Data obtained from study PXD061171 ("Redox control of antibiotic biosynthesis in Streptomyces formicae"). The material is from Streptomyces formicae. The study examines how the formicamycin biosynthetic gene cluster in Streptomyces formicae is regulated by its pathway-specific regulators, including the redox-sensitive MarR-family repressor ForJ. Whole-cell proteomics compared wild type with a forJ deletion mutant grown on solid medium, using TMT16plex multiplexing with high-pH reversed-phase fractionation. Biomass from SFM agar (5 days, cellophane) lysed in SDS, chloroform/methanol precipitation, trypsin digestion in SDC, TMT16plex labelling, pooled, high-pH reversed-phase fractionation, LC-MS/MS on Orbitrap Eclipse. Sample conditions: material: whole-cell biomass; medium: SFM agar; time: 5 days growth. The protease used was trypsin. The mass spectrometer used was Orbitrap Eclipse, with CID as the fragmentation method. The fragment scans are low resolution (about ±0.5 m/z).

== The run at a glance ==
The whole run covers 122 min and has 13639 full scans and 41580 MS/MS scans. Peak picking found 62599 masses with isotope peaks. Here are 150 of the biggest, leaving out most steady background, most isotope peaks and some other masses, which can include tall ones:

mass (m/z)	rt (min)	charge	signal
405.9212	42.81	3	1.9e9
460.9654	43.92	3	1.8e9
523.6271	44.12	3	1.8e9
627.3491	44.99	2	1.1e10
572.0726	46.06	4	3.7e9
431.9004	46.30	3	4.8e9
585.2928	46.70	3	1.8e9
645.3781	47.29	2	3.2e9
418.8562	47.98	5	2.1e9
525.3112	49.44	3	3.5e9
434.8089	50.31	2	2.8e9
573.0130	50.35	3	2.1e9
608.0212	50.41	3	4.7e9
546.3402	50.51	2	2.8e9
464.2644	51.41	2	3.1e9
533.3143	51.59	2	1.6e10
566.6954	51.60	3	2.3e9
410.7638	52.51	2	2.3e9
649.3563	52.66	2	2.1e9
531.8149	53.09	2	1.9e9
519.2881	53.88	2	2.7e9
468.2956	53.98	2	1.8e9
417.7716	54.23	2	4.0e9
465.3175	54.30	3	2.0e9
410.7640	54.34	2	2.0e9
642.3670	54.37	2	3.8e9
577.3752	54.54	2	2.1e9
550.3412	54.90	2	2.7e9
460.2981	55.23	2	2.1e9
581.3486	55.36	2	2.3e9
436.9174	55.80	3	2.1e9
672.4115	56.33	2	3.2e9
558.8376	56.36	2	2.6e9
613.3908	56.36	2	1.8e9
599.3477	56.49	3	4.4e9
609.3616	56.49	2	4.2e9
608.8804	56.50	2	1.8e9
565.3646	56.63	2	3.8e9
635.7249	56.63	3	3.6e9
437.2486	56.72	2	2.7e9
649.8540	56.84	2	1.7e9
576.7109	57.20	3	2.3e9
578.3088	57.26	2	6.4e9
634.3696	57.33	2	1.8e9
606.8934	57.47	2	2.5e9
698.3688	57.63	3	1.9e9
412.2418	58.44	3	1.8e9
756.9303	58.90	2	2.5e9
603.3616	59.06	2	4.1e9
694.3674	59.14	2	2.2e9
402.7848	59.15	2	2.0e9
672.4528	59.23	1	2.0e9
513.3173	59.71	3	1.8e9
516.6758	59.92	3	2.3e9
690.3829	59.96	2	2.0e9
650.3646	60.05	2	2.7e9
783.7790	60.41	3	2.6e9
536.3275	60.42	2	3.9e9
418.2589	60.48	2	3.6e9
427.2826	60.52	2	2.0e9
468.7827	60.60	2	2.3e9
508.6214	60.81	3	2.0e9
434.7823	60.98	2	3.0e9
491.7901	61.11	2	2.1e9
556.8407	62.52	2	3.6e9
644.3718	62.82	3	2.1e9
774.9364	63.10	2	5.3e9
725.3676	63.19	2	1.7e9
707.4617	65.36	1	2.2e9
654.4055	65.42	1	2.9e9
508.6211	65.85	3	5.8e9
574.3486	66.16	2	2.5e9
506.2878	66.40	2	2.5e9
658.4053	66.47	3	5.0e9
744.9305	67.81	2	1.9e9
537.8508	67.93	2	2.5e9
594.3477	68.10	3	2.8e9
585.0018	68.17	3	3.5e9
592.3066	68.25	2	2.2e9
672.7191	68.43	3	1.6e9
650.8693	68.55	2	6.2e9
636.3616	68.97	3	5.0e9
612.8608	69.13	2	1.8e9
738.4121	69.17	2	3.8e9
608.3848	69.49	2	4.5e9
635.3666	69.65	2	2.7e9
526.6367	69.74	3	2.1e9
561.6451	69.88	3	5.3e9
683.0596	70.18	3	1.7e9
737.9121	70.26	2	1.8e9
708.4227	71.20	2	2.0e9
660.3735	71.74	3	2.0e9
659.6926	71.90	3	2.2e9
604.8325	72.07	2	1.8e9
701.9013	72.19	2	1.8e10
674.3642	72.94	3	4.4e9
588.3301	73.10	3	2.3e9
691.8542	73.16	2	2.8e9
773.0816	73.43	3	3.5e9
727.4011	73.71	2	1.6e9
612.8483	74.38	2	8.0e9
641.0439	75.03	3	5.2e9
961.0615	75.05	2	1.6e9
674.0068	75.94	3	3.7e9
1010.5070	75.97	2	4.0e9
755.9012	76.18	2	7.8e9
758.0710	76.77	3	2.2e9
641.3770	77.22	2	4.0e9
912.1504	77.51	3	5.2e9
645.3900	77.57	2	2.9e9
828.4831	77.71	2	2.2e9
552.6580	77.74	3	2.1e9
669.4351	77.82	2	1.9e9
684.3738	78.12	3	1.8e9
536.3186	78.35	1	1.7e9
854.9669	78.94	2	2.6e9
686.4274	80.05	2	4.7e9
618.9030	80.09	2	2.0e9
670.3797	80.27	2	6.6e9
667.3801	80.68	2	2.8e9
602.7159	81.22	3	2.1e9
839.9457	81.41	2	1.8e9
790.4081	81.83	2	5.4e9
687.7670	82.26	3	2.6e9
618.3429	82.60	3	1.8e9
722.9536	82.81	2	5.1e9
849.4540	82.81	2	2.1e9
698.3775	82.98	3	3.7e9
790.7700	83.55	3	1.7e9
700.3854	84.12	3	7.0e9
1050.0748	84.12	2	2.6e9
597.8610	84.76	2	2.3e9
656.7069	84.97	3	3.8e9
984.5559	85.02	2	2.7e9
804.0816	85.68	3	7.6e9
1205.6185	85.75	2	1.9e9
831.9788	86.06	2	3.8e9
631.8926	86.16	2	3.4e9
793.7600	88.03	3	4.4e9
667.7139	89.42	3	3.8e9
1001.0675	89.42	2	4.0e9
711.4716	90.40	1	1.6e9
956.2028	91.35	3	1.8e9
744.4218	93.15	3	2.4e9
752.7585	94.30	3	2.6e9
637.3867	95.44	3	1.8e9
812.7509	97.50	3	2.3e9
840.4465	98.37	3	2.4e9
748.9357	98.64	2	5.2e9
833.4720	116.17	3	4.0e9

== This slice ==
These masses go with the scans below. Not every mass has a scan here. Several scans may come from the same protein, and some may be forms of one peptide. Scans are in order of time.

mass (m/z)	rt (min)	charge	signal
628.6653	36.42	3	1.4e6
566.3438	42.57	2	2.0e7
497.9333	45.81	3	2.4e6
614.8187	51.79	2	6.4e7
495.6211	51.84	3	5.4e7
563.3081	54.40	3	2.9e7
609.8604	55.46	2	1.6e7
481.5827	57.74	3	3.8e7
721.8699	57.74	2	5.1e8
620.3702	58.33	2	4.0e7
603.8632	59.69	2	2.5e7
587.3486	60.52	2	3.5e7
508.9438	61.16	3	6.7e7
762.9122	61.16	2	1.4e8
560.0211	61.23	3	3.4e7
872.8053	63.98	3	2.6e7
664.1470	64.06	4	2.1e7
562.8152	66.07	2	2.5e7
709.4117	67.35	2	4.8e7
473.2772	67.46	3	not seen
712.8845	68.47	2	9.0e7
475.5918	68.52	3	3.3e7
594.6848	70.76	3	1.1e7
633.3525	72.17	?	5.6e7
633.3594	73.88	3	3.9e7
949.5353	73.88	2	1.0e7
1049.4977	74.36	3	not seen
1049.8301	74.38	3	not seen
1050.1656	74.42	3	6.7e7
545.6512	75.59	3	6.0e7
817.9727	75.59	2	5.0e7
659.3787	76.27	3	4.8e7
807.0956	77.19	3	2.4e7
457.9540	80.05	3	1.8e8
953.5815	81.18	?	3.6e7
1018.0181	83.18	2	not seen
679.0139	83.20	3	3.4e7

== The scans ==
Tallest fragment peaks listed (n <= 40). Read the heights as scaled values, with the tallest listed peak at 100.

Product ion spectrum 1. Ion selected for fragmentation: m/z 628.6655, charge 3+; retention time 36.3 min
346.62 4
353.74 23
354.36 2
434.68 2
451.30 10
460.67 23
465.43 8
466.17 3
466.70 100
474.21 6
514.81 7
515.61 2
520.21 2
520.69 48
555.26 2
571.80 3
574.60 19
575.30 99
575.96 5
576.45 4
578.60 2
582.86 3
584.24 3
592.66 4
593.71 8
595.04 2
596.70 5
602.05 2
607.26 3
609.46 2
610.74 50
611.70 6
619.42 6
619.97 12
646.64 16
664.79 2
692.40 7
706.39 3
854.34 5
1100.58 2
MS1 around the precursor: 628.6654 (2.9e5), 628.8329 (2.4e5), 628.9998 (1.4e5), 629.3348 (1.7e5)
First choice: not identified

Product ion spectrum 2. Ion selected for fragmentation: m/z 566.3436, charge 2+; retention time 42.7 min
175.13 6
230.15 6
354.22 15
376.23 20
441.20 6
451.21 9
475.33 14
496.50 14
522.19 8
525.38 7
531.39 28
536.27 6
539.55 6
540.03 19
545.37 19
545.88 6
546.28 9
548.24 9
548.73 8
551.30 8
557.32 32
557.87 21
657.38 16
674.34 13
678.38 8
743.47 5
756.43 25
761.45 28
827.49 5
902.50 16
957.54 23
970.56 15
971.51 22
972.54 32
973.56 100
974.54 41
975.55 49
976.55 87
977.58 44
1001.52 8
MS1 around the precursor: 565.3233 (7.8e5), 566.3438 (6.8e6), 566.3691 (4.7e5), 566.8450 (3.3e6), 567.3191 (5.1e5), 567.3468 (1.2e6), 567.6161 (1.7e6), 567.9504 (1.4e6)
First choice: [TMTpro]-AVAQSPVR, confident
Peak labels:
- y1, 175.13
- y3-NH3, 354.22
- b1, 376.23
- y4-NH3, 441.20
- b2, 475.33
- precursor-H2O 2+, 557.32
- y6, 657.38
- b4, 674.34
- b5-H2O, 743.47
- y7, 756.43
- b5, 761.45
- b7, 957.54

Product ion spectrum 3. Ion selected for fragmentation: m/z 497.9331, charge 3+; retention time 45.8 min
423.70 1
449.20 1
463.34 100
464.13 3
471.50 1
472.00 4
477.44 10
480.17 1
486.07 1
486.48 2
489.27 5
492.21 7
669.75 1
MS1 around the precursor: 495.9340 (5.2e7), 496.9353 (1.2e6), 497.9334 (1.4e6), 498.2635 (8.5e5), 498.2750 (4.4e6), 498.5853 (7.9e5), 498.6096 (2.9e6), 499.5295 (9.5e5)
First choice: no confident match

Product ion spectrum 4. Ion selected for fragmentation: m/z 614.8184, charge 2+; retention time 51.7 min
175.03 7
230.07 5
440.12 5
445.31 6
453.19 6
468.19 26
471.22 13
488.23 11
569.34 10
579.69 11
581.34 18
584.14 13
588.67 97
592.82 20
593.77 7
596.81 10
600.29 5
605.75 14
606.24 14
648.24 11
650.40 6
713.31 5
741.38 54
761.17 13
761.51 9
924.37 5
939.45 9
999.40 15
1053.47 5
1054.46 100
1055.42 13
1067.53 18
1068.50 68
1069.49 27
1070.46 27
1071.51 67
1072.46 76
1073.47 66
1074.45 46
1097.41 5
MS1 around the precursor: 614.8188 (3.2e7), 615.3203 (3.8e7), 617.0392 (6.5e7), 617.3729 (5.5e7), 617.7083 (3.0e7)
First choice: [TMTpro]-YLC[Carbamidomethyl]PTDR, confident
Peak labels:
- y1, 175.03
- a1, 440.12
- b1, 468.19
- y4-NH3, 471.22
- y4, 488.23
- b2, 581.34
- precursor-H2O 2+, 605.75
- y5, 648.24
- a3, 713.31
- b3, 741.38
- y6, 761.51
- b5, 939.45
- b6, 1054.46
- b6 isotope, 1055.42

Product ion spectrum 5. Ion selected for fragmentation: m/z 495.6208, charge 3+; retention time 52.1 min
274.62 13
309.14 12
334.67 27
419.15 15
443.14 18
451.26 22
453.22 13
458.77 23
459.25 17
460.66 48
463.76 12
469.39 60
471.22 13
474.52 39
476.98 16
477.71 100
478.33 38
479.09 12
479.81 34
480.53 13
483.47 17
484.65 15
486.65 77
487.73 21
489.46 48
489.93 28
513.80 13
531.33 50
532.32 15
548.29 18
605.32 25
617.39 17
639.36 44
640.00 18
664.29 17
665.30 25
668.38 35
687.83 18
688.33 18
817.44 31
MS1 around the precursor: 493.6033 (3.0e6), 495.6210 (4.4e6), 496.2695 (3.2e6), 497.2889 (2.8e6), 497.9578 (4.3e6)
First choice: [TMTpro]-ALQAEHGLSVR, confident
Peak labels:
- y6 2+, 334.67
- y4, 474.52
- b6 2+, 477.71
- b2, 489.46
- y5, 531.33
- y5 isotope, 532.32
- b3, 617.39
- y6, 668.38
- b4, 688.33
- b5, 817.44

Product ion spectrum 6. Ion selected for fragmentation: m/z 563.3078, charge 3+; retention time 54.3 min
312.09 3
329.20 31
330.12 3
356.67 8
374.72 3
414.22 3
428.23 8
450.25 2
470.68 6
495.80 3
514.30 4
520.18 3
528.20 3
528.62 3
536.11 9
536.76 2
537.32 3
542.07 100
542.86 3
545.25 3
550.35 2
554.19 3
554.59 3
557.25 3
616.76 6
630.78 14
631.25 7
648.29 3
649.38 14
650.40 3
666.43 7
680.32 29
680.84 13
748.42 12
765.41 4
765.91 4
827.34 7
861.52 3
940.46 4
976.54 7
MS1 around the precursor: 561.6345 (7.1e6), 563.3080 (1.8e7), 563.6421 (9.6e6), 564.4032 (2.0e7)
First choice: [TMTpro]-TGSVVLDM[Oxidation]HVPGR, confident
Peak labels:
- y3, 329.20
- y6 2+, 356.67
- y7 2+, 414.22
- y4, 428.23
- y8 2+, 470.68
- y9 2+, 520.18
- b3, 550.35
- b9 2+, 630.78
- b4, 649.38
- b4 isotope, 650.40
- b10 2+, 680.32
- b5, 748.42
- y7, 827.34
- b6, 861.52
- y8, 940.46
- b7, 976.54

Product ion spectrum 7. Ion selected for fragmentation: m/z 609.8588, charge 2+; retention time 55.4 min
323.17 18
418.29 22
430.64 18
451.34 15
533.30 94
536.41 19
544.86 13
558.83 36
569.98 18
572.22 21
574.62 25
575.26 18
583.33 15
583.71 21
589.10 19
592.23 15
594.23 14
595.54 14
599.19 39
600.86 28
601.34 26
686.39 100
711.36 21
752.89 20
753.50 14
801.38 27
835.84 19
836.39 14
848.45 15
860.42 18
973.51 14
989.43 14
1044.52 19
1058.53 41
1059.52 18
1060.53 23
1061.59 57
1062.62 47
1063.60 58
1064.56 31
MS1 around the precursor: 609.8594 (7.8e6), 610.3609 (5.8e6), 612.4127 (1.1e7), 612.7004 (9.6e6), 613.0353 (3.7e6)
First choice: [TMTpro]-IDAGQALAR, confident
Peak labels:
- b1, 418.29
- b2, 533.30
- precursor-H2O 2+, 600.86
- y7, 686.39
- y8, 801.38
- b6, 860.42
- b7, 973.51
- b8, 1044.52

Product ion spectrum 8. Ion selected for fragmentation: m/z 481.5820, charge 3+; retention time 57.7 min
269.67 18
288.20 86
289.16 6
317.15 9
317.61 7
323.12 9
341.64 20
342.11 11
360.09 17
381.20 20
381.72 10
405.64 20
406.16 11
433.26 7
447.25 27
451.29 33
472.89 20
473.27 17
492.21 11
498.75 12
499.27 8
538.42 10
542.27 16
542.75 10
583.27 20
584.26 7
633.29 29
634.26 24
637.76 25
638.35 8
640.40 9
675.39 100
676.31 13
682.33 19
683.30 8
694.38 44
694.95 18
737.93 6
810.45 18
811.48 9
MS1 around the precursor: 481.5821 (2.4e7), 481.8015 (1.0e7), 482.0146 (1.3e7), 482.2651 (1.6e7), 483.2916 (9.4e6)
First choice: [TMTpro]-YDVQWSGQR, confident
Peak labels:
- y5 2+, 317.15
- y3, 360.09
- y6 2+, 381.20
- b4 2+, 405.64
- y4, 447.25
- b5 2+, 498.75
- b6 2+, 542.27
- b2, 583.27
- b2 isotope, 584.26
- y5, 633.29
- b3, 682.33
- b3 isotope, 683.30
- b4, 810.45
- b4 isotope, 811.48

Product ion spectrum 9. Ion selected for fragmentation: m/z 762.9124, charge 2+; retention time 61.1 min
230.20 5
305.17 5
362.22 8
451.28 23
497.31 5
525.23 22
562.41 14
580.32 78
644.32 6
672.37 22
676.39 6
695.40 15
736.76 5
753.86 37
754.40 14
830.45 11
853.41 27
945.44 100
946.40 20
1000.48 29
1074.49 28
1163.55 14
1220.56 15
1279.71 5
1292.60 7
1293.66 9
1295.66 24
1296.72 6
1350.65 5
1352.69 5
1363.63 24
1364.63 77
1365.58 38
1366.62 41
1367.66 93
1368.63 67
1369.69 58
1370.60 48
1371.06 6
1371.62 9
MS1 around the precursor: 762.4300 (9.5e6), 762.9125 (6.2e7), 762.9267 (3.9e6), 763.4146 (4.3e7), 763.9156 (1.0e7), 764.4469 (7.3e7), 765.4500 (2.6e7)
First choice: [TMTpro]-GYFSADEK[TMTpro], confident
Peak labels:
- b1, 362.22
- y1, 451.28
- a2, 497.31
- b2, 525.23
- y2-H2O, 562.41
- y2, 580.32
- a3, 644.32
- b3, 672.37
- y3, 695.40
- precursor-H2O 2+, 753.86
- b5, 830.45
- y5, 853.41
- b6, 945.44
- b6 isotope, 946.40
- y6, 1000.48
- b7, 1074.49
- y7, 1163.55

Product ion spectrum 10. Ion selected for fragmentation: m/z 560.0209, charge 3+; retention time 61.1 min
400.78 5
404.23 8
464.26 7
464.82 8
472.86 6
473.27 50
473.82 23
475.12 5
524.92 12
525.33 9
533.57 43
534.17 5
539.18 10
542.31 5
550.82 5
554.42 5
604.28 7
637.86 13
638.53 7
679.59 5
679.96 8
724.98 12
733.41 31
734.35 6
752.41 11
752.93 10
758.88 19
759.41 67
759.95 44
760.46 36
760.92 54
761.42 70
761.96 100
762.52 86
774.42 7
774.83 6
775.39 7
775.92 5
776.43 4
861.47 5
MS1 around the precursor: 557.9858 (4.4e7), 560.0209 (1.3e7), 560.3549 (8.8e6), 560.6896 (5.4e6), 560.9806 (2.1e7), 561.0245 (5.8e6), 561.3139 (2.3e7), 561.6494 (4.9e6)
First choice: [TMTpro]-VSLEQPLK[TMTpro]R, fairly confident
Peak labels:
- b1, 404.23
- y5 2+, 473.27
- b3, 604.28
- y8 2+, 637.86
- b4, 733.41
- b4 isotope, 734.35
- b8 2+, 752.41
- b5, 861.47

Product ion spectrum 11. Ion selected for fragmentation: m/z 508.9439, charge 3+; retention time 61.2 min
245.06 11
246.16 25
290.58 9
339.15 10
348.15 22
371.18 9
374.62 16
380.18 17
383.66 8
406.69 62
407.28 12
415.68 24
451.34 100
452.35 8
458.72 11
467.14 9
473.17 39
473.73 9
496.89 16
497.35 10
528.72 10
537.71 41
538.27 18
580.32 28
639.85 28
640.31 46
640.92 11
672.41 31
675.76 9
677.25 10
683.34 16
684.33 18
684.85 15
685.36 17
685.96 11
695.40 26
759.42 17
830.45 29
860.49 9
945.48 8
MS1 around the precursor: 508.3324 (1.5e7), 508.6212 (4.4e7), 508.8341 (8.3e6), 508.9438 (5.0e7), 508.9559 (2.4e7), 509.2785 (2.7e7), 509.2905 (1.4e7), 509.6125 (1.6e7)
Same neutral mass as scan 9, in a different charge state and at about the same time. Recurring here: scan 9's b3, b5, b6, y1, y2 and y3.
First choice: [TMTpro]-GYFSADEK[TMTpro], confident
Peak labels:
- b4-H2O 2+, 371.18
- b4 2+, 380.18
- y4 2+, 383.66
- b5-H2O 2+, 406.69
- b5 2+, 415.68
- y1, 451.34
- y1 isotope, 452.35
- b6 2+, 473.17
- a2, 497.35
- b7-H2O 2+, 528.72
- b7 2+, 537.71
- y2, 580.32
- b3, 672.41
- y3, 695.40
- b4, 759.42
- b5, 830.45
- b6, 945.48

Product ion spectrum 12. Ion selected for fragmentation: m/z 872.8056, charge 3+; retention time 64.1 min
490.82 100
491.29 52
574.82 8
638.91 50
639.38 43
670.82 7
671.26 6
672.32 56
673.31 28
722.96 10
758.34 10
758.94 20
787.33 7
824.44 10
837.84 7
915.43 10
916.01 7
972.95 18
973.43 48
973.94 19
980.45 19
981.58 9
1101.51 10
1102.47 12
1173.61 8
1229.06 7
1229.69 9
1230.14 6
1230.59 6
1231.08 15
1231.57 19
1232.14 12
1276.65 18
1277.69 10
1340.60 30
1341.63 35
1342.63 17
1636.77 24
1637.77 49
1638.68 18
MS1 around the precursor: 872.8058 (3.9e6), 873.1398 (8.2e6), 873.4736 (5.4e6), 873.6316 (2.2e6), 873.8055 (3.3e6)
First choice: [TMTpro]-K[TMTpro]AGDPAQPAAWQDPAELSR, fairly confident
Peak labels:
- b4 2+, 490.82
- b6 2+, 574.82
- b7 2+, 638.91
- y12 2+, 670.82
- y6, 672.32
- y6 isotope, 673.31
- b9 2+, 722.96
- b10 2+, 758.94
- y7, 787.33
- y8, 915.43
- b12 2+, 916.01
- b13 2+, 973.43
- b4, 980.45
- b4 isotope, 981.58
- y9, 1101.51
- b7, 1276.65
- b7 isotope, 1277.69
- y12, 1340.60
- y15, 1636.77

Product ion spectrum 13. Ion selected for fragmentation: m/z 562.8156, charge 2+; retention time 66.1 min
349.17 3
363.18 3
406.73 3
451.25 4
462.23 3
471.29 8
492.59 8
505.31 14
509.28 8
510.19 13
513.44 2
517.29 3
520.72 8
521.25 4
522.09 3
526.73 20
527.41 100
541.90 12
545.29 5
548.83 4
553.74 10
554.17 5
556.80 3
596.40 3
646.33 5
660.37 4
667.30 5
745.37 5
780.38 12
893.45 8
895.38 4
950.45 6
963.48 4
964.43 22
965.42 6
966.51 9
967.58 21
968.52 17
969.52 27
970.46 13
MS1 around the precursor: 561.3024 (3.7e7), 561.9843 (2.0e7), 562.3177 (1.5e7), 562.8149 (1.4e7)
First choice: [TMTpro]-C[Carbamidomethyl]MALLGR, fairly confident
Peak labels:
- precursor-H2O 2+, 553.74
- b2, 596.40
- y6, 660.37
- b3, 667.30
- b4, 780.38
- b5, 893.45
- b6, 950.45

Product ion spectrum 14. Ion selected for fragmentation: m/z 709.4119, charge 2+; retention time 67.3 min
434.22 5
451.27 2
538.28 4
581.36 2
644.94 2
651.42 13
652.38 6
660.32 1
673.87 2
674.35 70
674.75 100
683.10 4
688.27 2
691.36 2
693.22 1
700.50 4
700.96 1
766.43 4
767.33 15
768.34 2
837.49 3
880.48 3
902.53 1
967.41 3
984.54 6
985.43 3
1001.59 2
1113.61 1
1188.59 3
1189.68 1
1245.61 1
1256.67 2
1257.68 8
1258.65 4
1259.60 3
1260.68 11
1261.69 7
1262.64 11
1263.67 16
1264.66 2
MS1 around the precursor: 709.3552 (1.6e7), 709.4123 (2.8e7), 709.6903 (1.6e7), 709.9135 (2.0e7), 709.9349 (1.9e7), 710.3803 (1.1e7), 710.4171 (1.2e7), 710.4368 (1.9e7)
First choice: [TMTpro]-EFADLSK[TMTpro], confident
Peak labels:
- y1, 451.27
- y2, 538.28
- b2, 581.36
- y3, 651.42
- b3, 652.38
- precursor-H2O 2+, 700.50
- y4, 766.43
- b4, 767.33
- b4 isotope, 768.34
- y5, 837.49
- b5, 880.48
- b6, 967.41
- y6, 984.54
- y6 isotope, 985.43

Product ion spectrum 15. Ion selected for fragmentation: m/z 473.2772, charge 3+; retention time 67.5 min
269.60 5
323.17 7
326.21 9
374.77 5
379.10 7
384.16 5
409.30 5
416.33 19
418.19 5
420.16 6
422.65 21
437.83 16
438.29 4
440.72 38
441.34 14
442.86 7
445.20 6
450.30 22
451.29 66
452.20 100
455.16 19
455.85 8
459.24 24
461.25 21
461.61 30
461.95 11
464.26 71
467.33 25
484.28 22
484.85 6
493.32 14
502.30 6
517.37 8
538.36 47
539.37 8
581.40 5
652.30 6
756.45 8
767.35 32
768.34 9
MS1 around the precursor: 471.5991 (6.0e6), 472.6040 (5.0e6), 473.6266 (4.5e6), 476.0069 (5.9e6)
Same neutral mass as scan 14, at another charge and at about the same time. Shared peaks include that scan's b2, b3, b4, y1 and y2.
First choice: [TMTpro]-EFADLSK[TMTpro], confident
Peak labels:
- y3 2+, 326.21
- b5 2+, 440.72
- y1, 451.29
- precursor-H2O 3+, 467.33
- y2, 538.36
- y2 isotope, 539.37
- b2, 581.40
- b3, 652.30
- b4, 767.35
- b4 isotope, 768.34

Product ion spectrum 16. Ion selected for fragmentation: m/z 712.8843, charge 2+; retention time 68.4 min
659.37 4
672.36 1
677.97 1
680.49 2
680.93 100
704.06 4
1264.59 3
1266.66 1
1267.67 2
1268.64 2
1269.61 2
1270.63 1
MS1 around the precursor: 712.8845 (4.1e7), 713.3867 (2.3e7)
First choice: [TMTpro]-GM[Oxidation]WLASVANR, tentative
Peak labels:
- precursor-H2O 2+, 704.06

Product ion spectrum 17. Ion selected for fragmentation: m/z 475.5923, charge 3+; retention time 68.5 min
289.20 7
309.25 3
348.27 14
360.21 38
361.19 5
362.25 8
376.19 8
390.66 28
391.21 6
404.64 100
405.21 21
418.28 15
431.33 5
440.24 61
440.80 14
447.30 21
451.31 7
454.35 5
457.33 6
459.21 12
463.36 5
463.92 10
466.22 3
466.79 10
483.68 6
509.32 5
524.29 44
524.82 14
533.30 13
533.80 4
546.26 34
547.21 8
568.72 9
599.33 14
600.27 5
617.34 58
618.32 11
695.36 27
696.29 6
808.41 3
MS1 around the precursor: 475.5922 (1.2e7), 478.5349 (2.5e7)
First choice: [TMTpro]-GM[Oxidation]WLASVANR, confident
Peak labels:
- y2, 289.20
- y6 2+, 309.25
- b3 2+, 348.27
- y3, 360.21
- y3 isotope, 361.19
- b1, 362.25
- b5-H2O 2+, 431.33
- b5 2+, 440.24
- y4, 459.21
- b6 2+, 483.68
- b2, 509.32
- b7-H2O 2+, 524.29
- b7 2+, 533.30
- y5, 546.26
- y5 isotope, 547.21
- b8 2+, 568.72
- y6-H2O, 599.33
- y6, 617.34
- y6 isotope, 618.32
- b3, 695.36
- b3 isotope, 696.29
- b4, 808.41

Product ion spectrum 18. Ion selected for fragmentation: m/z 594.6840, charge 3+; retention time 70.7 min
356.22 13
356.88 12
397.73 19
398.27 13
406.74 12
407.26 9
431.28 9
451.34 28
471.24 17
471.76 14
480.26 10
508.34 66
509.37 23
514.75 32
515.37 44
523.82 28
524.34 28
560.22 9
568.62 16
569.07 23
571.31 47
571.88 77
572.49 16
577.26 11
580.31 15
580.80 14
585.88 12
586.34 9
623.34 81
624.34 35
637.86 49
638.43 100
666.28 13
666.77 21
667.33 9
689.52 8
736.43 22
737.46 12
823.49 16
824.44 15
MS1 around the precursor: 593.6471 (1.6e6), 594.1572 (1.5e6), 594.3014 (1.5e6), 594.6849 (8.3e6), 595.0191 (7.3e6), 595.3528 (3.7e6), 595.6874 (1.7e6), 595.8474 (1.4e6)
First choice: [TMTpro]-VHAVTFSLDGK[TMTpro], confident
Peak labels:
- b4 2+, 356.22
- b5 2+, 406.74
- y1, 451.34
- b6 2+, 480.26
- y2, 508.34
- y2 isotope, 509.37
- b7-H2O 2+, 514.75
- b7 2+, 523.82
- b8-H2O 2+, 571.31
- b8 2+, 580.31
- y8 2+, 585.88
- y3, 623.34
- y3 isotope, 624.34
- b9 2+, 637.86
- b10 2+, 666.28
- y4, 736.43
- y4 isotope, 737.46
- y5, 823.49

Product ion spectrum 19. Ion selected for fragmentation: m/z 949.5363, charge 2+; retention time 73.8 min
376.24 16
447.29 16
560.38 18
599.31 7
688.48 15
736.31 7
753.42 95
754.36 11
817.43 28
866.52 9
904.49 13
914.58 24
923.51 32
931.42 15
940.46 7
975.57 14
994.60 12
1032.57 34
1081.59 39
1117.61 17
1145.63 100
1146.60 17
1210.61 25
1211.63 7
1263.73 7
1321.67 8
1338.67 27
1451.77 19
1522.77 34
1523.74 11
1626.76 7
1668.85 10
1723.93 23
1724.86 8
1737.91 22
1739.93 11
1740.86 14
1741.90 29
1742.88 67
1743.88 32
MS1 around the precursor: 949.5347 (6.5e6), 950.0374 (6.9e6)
First choice: [TMTpro]-AALQESAGLPGPLVDR, confident
Peak labels:
- b1, 376.24
- b2, 447.29
- b3, 560.38
- y5, 599.31
- b4, 688.48
- y7-NH3, 736.31
- y7, 753.42
- y7 isotope, 754.36
- b5, 817.43
- y8, 866.52
- b6, 904.49
- y9, 923.51
- precursor-H2O 2+, 940.46
- b7, 975.57
- y10, 994.60
- b8, 1032.57
- y11, 1081.59
- a9, 1117.61
- b9, 1145.63
- b9 isotope, 1146.60
- y12, 1210.61
- y12 isotope, 1211.63
- y13-NH3, 1321.67
- y13, 1338.67
- y14, 1451.77
- y15, 1522.77
- y15 isotope, 1523.74
- b15, 1723.93
- b15 isotope, 1724.86

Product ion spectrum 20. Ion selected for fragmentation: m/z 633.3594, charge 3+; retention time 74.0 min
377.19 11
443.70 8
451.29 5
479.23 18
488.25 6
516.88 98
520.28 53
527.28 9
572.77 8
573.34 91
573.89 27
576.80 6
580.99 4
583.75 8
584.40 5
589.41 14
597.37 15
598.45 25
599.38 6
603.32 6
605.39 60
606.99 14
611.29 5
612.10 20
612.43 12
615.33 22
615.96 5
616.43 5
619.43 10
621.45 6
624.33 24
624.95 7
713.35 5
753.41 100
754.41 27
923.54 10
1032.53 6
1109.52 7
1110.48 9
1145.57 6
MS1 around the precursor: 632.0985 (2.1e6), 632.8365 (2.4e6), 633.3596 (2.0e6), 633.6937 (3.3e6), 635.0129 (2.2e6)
The same neutral mass as scan 19, in a different charge state and at about the same time. The peaks in common include that scan's b8, b9, y7 and y9.
First choice: [TMTpro]-AALQESAGLPGPLVDR, fairly confident
Peak labels:
- y7 2+, 377.19
- b8 2+, 516.88
- b9 2+, 573.34
- y12 2+, 605.39
- y7, 753.41
- y7 isotope, 754.41
- y9, 923.54
- b8, 1032.53
- b9, 1145.57

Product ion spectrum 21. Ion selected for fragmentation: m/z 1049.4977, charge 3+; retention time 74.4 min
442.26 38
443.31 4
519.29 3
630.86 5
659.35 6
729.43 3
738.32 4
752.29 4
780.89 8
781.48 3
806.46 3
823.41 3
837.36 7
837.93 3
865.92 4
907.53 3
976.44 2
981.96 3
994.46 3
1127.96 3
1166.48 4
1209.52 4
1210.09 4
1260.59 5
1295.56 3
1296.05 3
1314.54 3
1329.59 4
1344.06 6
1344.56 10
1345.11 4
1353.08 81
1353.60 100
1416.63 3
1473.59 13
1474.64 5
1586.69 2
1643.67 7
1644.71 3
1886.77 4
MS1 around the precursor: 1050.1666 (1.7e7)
First choice: [TMTpro]-VDTSVTSHEGWGLGSYC[Carbamidomethyl]NYTADPGIR, confident
Peak labels:
- y4, 442.26
- y4 isotope, 443.31
- b2, 519.29
- b9 2+, 630.86
- b10 2+, 659.35
- y7, 729.43
- b11 2+, 752.29
- b12 2+, 780.89
- b5, 806.46
- b13 2+, 837.36
- b14 2+, 865.92
- b6, 907.53
- b7-H2O, 976.44
- b16-H2O 2+, 981.96
- b7, 994.46
- b18 2+, 1127.96
- y10, 1166.48
- b19 2+, 1209.52
- b9, 1260.59
- b21 2+, 1296.05
- y24 2+, 1314.54
- y11, 1329.59
- b22-H2O 2+, 1344.06
- b22 2+, 1353.60
- y12, 1416.63
- y13, 1473.59
- y13 isotope, 1474.64
- y14, 1586.69
- y15, 1643.67
- y15 isotope, 1644.71
- y17, 1886.77

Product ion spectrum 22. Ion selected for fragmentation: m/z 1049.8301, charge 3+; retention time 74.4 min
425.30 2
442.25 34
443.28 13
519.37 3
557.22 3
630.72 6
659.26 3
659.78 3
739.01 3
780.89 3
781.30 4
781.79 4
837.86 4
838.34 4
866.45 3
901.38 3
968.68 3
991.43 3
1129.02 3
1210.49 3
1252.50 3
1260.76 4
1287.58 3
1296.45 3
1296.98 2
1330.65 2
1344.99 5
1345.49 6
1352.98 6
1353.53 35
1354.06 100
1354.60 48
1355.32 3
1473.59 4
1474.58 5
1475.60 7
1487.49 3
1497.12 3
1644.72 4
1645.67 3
Against scan 21, the neutral mass is about 1.00 Da heavier. Recurring here: that scan's b2, b9 2+, b10 2+, b12 2+, b22 2+ and y4.
First choice: [TMTpro]-VDTSVTSHEGWGLGSYC[Carbamidomethyl]N[Deamidated]YTADPGIR, tentative
Peak labels:
- y4-NH3, 425.30
- y4, 442.25
- y4 isotope, 443.28
- b2, 519.37
- y5, 557.22
- b9 2+, 630.72
- b10 2+, 659.26
- b12 2+, 780.89
- y11, 1330.65
- b22 2+, 1354.06
- y13, 1474.58
- b25 2+, 1487.49
- y15, 1644.72
- y15 isotope, 1645.67

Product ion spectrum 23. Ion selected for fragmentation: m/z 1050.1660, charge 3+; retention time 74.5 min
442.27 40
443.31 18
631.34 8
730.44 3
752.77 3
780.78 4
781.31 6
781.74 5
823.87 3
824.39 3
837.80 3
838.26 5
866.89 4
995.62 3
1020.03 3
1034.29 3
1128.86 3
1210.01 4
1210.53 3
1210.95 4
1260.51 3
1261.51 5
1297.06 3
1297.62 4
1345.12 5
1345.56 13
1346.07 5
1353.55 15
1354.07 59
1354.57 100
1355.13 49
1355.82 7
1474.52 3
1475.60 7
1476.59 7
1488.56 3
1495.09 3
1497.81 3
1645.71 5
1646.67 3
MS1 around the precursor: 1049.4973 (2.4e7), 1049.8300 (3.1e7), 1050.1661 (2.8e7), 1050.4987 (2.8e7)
First choice: [TMTpro]-VDTSVTSHEGWGLGSYC[Carbamidomethyl]NYTADPGIR selected as M+2, tentative; alternatively [TMTpro]-VDTSVTSHEGWGLGSYC[Carbamidomethyl]N[Deamidated]YTADPGIR selected as M+1, doubtful
Peak labels, assuming the first:
- y4, 442.27
- b22 2+, 1353.55

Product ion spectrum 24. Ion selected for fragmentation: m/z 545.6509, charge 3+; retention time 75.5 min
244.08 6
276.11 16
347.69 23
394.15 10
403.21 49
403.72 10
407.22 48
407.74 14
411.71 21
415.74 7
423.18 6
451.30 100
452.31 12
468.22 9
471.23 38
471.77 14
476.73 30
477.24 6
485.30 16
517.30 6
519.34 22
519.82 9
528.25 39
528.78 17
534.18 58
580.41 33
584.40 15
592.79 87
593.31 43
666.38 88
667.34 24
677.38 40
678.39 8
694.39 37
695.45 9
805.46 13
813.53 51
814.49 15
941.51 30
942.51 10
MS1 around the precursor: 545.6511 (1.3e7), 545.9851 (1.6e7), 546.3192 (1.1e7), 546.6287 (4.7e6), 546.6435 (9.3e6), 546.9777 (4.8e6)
First choice: [TMTpro]-TIFFQNEK[TMTpro], confident
Peak labels:
- y3 2+, 347.69
- b4 2+, 407.22
- y4 2+, 411.71
- y1, 451.30
- y1 isotope, 452.31
- b5 2+, 471.23
- y5-NH3 2+, 477.24
- y5 2+, 485.30
- b2, 519.34
- b6 2+, 528.25
- y2, 580.41
- b7 2+, 592.79
- b3, 666.38
- b3 isotope, 667.34
- y3-NH3, 677.38
- y3-NH3 isotope, 678.39
- y3, 694.39
- y3 isotope, 695.45
- y4-NH3, 805.46
- b4, 813.53
- b4 isotope, 814.49
- b5, 941.51
- b5 isotope, 942.51

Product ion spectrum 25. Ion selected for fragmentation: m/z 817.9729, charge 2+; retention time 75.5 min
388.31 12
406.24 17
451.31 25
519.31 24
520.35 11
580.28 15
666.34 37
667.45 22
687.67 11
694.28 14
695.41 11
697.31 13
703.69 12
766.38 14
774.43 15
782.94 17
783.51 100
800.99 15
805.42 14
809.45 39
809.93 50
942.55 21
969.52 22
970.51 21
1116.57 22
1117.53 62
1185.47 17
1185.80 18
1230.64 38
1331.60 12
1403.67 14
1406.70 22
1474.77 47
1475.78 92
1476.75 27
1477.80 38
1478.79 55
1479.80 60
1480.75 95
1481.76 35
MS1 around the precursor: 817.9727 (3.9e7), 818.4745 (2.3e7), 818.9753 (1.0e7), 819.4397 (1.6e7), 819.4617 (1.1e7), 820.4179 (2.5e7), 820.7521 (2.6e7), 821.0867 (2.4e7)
Same neutral mass as scan 24, in a different charge state and at about the same time. The peaks in common include scan 24's b2, b3, y1, y2 and y3.
First choice: [TMTpro]-TIFFQNEK[TMTpro], fairly confident
Peak labels:
- b1, 406.24
- y1, 451.31
- b2, 519.31
- y2, 580.28
- b3, 666.34
- y3, 694.28
- y4-NH3, 805.42
- precursor-NH3 2+, 809.93
- y5, 969.52
- y6, 1116.57

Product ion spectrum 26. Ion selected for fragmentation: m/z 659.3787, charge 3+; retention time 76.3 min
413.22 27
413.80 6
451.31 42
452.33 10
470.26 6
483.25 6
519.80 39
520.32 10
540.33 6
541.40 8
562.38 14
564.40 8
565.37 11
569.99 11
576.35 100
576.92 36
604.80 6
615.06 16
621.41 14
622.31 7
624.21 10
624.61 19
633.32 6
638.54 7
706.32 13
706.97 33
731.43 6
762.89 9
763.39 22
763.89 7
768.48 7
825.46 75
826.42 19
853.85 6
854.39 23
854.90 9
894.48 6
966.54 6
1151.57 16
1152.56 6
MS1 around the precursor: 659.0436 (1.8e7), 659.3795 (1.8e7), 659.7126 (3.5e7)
First choice: [TMTpro]-VHPDWVIPYGGK[TMTpro], confident
Peak labels:
- y5 2+, 413.22
- y1, 451.31
- y1 isotope, 452.33
- b6 2+ or y7 2+, 519.80
- b2, 541.40
- y3, 565.37
- b7 2+, 576.35
- b3-NH3, 621.41
- b3-NH3 isotope, 622.31
- b3, 638.54
- b9 2+, 706.32
- b11 2+, 763.39
- y5, 825.46
- y5 isotope, 826.42
- b7, 1151.57
- b7 isotope, 1152.56

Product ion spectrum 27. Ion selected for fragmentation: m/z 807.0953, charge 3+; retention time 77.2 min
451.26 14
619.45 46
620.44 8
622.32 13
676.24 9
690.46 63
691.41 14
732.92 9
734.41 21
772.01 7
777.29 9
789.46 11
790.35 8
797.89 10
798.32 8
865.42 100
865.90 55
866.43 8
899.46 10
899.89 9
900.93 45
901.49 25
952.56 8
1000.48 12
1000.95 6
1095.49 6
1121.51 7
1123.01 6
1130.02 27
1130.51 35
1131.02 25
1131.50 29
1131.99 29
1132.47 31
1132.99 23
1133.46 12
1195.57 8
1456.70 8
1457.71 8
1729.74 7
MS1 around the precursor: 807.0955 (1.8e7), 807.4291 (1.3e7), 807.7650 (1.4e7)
First choice: [TMTpro]-DSDRLGEFSGVFDAPAK[TMTpro], fairly confident
Peak labels:
- y1, 451.26
- y3, 619.45
- y3 isotope, 620.44
- b3, 622.32
- b10-H2O 2+ or b10-NH3 2+, 676.24
- y4, 690.46
- y4 isotope, 691.41
- b11 2+, 734.41
- b13 2+, 865.42
- y14 2+, 899.46
- b14 2+, 900.93
- y6, 952.56
- y16 2+, 1000.48
- y9, 1195.57
- b13, 1729.74

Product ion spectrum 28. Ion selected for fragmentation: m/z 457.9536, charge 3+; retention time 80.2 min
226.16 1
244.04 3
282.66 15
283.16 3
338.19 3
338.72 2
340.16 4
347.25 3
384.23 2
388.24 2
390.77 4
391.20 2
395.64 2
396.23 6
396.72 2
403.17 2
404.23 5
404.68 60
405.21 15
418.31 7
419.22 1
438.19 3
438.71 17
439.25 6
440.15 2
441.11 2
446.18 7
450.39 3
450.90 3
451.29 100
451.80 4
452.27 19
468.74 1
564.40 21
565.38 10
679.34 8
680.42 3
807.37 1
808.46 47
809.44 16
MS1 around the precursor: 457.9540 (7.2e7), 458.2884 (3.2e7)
First choice: [TMTpro]-FALGDLK[TMTpro], leaning; alternatively [TMTpro]-FLAGDLK[TMTpro], doubtful
Peak labels, assuming the first:
- y2 2+, 282.66
- b4-H2O 2+, 338.19
- y3 2+, 340.16
- b4 2+, 347.25
- b5 2+, 404.68
- y1, 451.29
- y2, 564.40
- y2 isotope, 565.38
- y3, 679.34
- y3 isotope, 680.42
- b5, 808.46
- b5 isotope, 809.44

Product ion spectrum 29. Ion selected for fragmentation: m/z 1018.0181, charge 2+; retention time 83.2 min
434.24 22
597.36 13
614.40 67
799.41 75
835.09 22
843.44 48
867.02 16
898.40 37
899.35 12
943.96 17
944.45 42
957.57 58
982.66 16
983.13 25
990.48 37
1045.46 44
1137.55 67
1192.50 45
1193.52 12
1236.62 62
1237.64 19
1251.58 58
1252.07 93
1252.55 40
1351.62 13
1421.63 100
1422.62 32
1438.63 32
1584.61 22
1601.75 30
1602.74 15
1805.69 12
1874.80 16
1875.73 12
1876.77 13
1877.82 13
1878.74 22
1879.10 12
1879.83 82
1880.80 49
First choice: [TMTpro]-EYSDVFFGGDYK[TMTpro], confident
Peak labels:
- b1, 434.24
- b2 or y2-NH3, 597.36
- y2, 614.40
- b4, 799.41
- y5, 843.44
- b5, 898.40
- b5 isotope, 899.35
- y6, 990.48
- b6, 1045.46
- y7, 1137.55
- b7, 1192.50
- b7 isotope, 1193.52
- y8, 1236.62
- y8 isotope, 1237.64
- y9, 1351.62
- b10, 1421.63
- b10 isotope, 1422.62
- y10, 1438.63
- b11, 1584.61
- y11, 1601.75
- y11 isotope, 1602.74

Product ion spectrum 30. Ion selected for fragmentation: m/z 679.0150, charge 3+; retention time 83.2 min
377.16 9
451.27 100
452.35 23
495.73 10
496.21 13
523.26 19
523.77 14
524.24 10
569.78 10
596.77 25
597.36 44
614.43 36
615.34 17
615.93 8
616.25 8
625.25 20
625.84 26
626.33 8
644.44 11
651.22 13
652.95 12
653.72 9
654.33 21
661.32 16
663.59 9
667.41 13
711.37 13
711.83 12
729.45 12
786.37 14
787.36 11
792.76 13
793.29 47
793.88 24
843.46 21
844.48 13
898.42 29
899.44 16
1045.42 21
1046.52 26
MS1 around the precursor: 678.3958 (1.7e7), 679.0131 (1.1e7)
Same neutral mass as scan 29, at another charge and at about the same time. Shared peaks include scan 29's b5, b6, y2 and y5.
First choice: [TMTpro]-EYSDVFFGGDYK[TMTpro], confident
Peak labels:
- y1, 451.27
- y1 isotope, 452.35
- y6 2+, 496.21
- b6 2+, 523.26
- y7 2+, 569.78
- b7 2+, 596.77
- y2, 614.43
- y2 isotope, 615.34
- b8 2+, 625.25
- y3, 729.45
- y4, 786.37
- b11 2+, 793.29
- y5, 843.46
- y5 isotope, 844.48
- b5, 898.42
- b5 isotope, 899.44
- b6, 1045.42

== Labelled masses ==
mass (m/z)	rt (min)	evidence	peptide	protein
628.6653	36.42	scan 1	unknown	-
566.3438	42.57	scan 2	[TMTpro]-AVAQSPVR	cAMP-binding proteins-catabolite gene activator and regulatory subunit of cAMP-dependent protein kinase (A0A291QM98)
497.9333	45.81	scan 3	unknown	-
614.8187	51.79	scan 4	[TMTpro]-YLC[Carbamidomethyl]PTDR	Transcriptional regulator, MarR family (A0A291QC67)
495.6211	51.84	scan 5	[TMTpro]-ALQAEHGLSVR	Transcriptional regulator, MarR family (A0A291QC67)
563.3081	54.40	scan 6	[TMTpro]-TGSVVLDM[Oxidation]HVPGR	cAMP-binding proteins-catabolite gene activator and regulatory subunit of cAMP-dependent protein kinase (A0A291QM98)
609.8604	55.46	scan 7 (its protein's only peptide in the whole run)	[TMTpro]-IDAGQALAR	ATP-dependent RNA helicase (A0A291Q5T5) (rests on one peptide)
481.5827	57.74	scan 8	[TMTpro]-YDVQWSGQR	Putative secreted protein (A0A291Q0G6)
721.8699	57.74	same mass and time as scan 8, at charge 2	[TMTpro]-YDVQWSGQR	Putative secreted protein (A0A291Q0G6)
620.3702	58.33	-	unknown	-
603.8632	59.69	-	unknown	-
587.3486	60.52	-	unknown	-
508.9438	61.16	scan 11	[TMTpro]-GYFSADEK[TMTpro]	valS
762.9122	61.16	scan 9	[TMTpro]-GYFSADEK[TMTpro]	valS
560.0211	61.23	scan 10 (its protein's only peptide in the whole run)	[TMTpro]-VSLEQPLK[TMTpro]R	Desferrioxamine E transporter (A0A291Q5E7) (rests on one peptide)
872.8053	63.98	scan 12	[TMTpro]-K[TMTpro]AGDPAQPAAWQDPAELSR	Glycoside hydrolase (A0A291Q4G2)
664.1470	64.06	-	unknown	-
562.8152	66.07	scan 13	[TMTpro]-C[Carbamidomethyl]MALLGR	Nucleic acid/nucleotide deaminase of polymorphic system toxin (A0A291QA14)
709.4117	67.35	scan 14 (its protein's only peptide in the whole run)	[TMTpro]-EFADLSK[TMTpro]	Putative sugar transporter sugar binding protein (A0A291QFS3) (rests on one peptide)
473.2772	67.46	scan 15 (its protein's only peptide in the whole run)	[TMTpro]-EFADLSK[TMTpro]	Putative sugar transporter sugar binding protein (A0A291QFS3) (rests on one peptide)
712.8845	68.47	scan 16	[TMTpro]-GM[Oxidation]WLASVANR (uncertain)	Glycoside hydrolase (A0A291Q4G2), if the peptide is right
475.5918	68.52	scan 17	[TMTpro]-GM[Oxidation]WLASVANR	Glycoside hydrolase (A0A291Q4G2)
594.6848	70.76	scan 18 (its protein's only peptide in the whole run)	[TMTpro]-VHAVTFSLDGK[TMTpro]	Geranylgeranyl diphosphate reductase (A0A291Q323) (rests on one peptide)
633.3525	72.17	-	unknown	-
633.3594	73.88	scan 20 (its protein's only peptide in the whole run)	[TMTpro]-AALQESAGLPGPLVDR	Aldehyde dehydrogenase (A0A291QKI1) (rests on one peptide)
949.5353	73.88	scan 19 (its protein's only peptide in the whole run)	[TMTpro]-AALQESAGLPGPLVDR	Aldehyde dehydrogenase (A0A291QKI1) (rests on one peptide)
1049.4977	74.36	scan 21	[TMTpro]-VDTSVTSHEGWGLGSYC[Carbamidomethyl]NYTADPGIR	Putative secreted protein (A0A291Q0G6)
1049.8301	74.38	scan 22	[TMTpro]-VDTSVTSHEGWGLGSYC[Carbamidomethyl]N[Deamidated]YTADPGIR (uncertain)	Putative secreted protein (A0A291Q0G6), if the peptide is right
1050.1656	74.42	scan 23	[TMTpro]-VDTSVTSHEGWGLGSYC[Carbamidomethyl]NYTADPGIR selected as M+2 (uncertain)	Putative secreted protein (A0A291Q0G6), if the peptide is right
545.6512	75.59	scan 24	[TMTpro]-TIFFQNEK[TMTpro]	Putative secreted protein (A0A291Q0G6)
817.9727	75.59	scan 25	[TMTpro]-TIFFQNEK[TMTpro]	Putative secreted protein (A0A291Q0G6)
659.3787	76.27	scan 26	[TMTpro]-VHPDWVIPYGGK[TMTpro]	Glycoside hydrolase (A0A291Q4G2)
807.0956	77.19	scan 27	[TMTpro]-DSDRLGEFSGVFDAPAK[TMTpro]	Uncharacterized protein (A0A291QJF8)
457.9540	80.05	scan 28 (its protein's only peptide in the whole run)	[TMTpro]-FALGDLK[TMTpro] (uncertain)	Helix-turn-helix domain-containing protein (A0ABY3WII1), if the peptide is right (rests on one peptide)
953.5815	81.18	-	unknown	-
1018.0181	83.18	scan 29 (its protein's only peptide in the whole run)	[TMTpro]-EYSDVFFGGDYK[TMTpro]	egtB (rests on one peptide)
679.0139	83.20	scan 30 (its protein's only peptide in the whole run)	[TMTpro]-EYSDVFFGGDYK[TMTpro]	egtB (rests on one peptide)

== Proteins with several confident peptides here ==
- Scans 2 and 6: 2 peptides of cAMP-binding proteins-catabolite gene activator and regulatory subunit of cAMP-dependent protein kinase (KY5_7547, A0A291QM98). These scans cover residues 49-61 and 90-97 of its 154 residues.
- Scans 4 and 5: 2 peptides of Transcriptional regulator, MarR family (KY5_4027, A0A291QC67). These scans cover residues 32-42 and 93-99 of its 152 residues.
- Scans 8, 21, 24 and 25: 3 peptides of Putative secreted protein (KY5_0172, A0A291Q0G6). These scans cover residues 467-475, 478-485 and 508-533 of its 587 residues. Scans 22 and 23 may belong here too.
- Scans 12, 17 and 26: 3 peptides of Glycoside hydrolase (KY5_1385c, A0A291Q4G2). These scans cover residues 42-51, 159-170 and 347-365 of its 411 residues. Scan 16 may belong here too.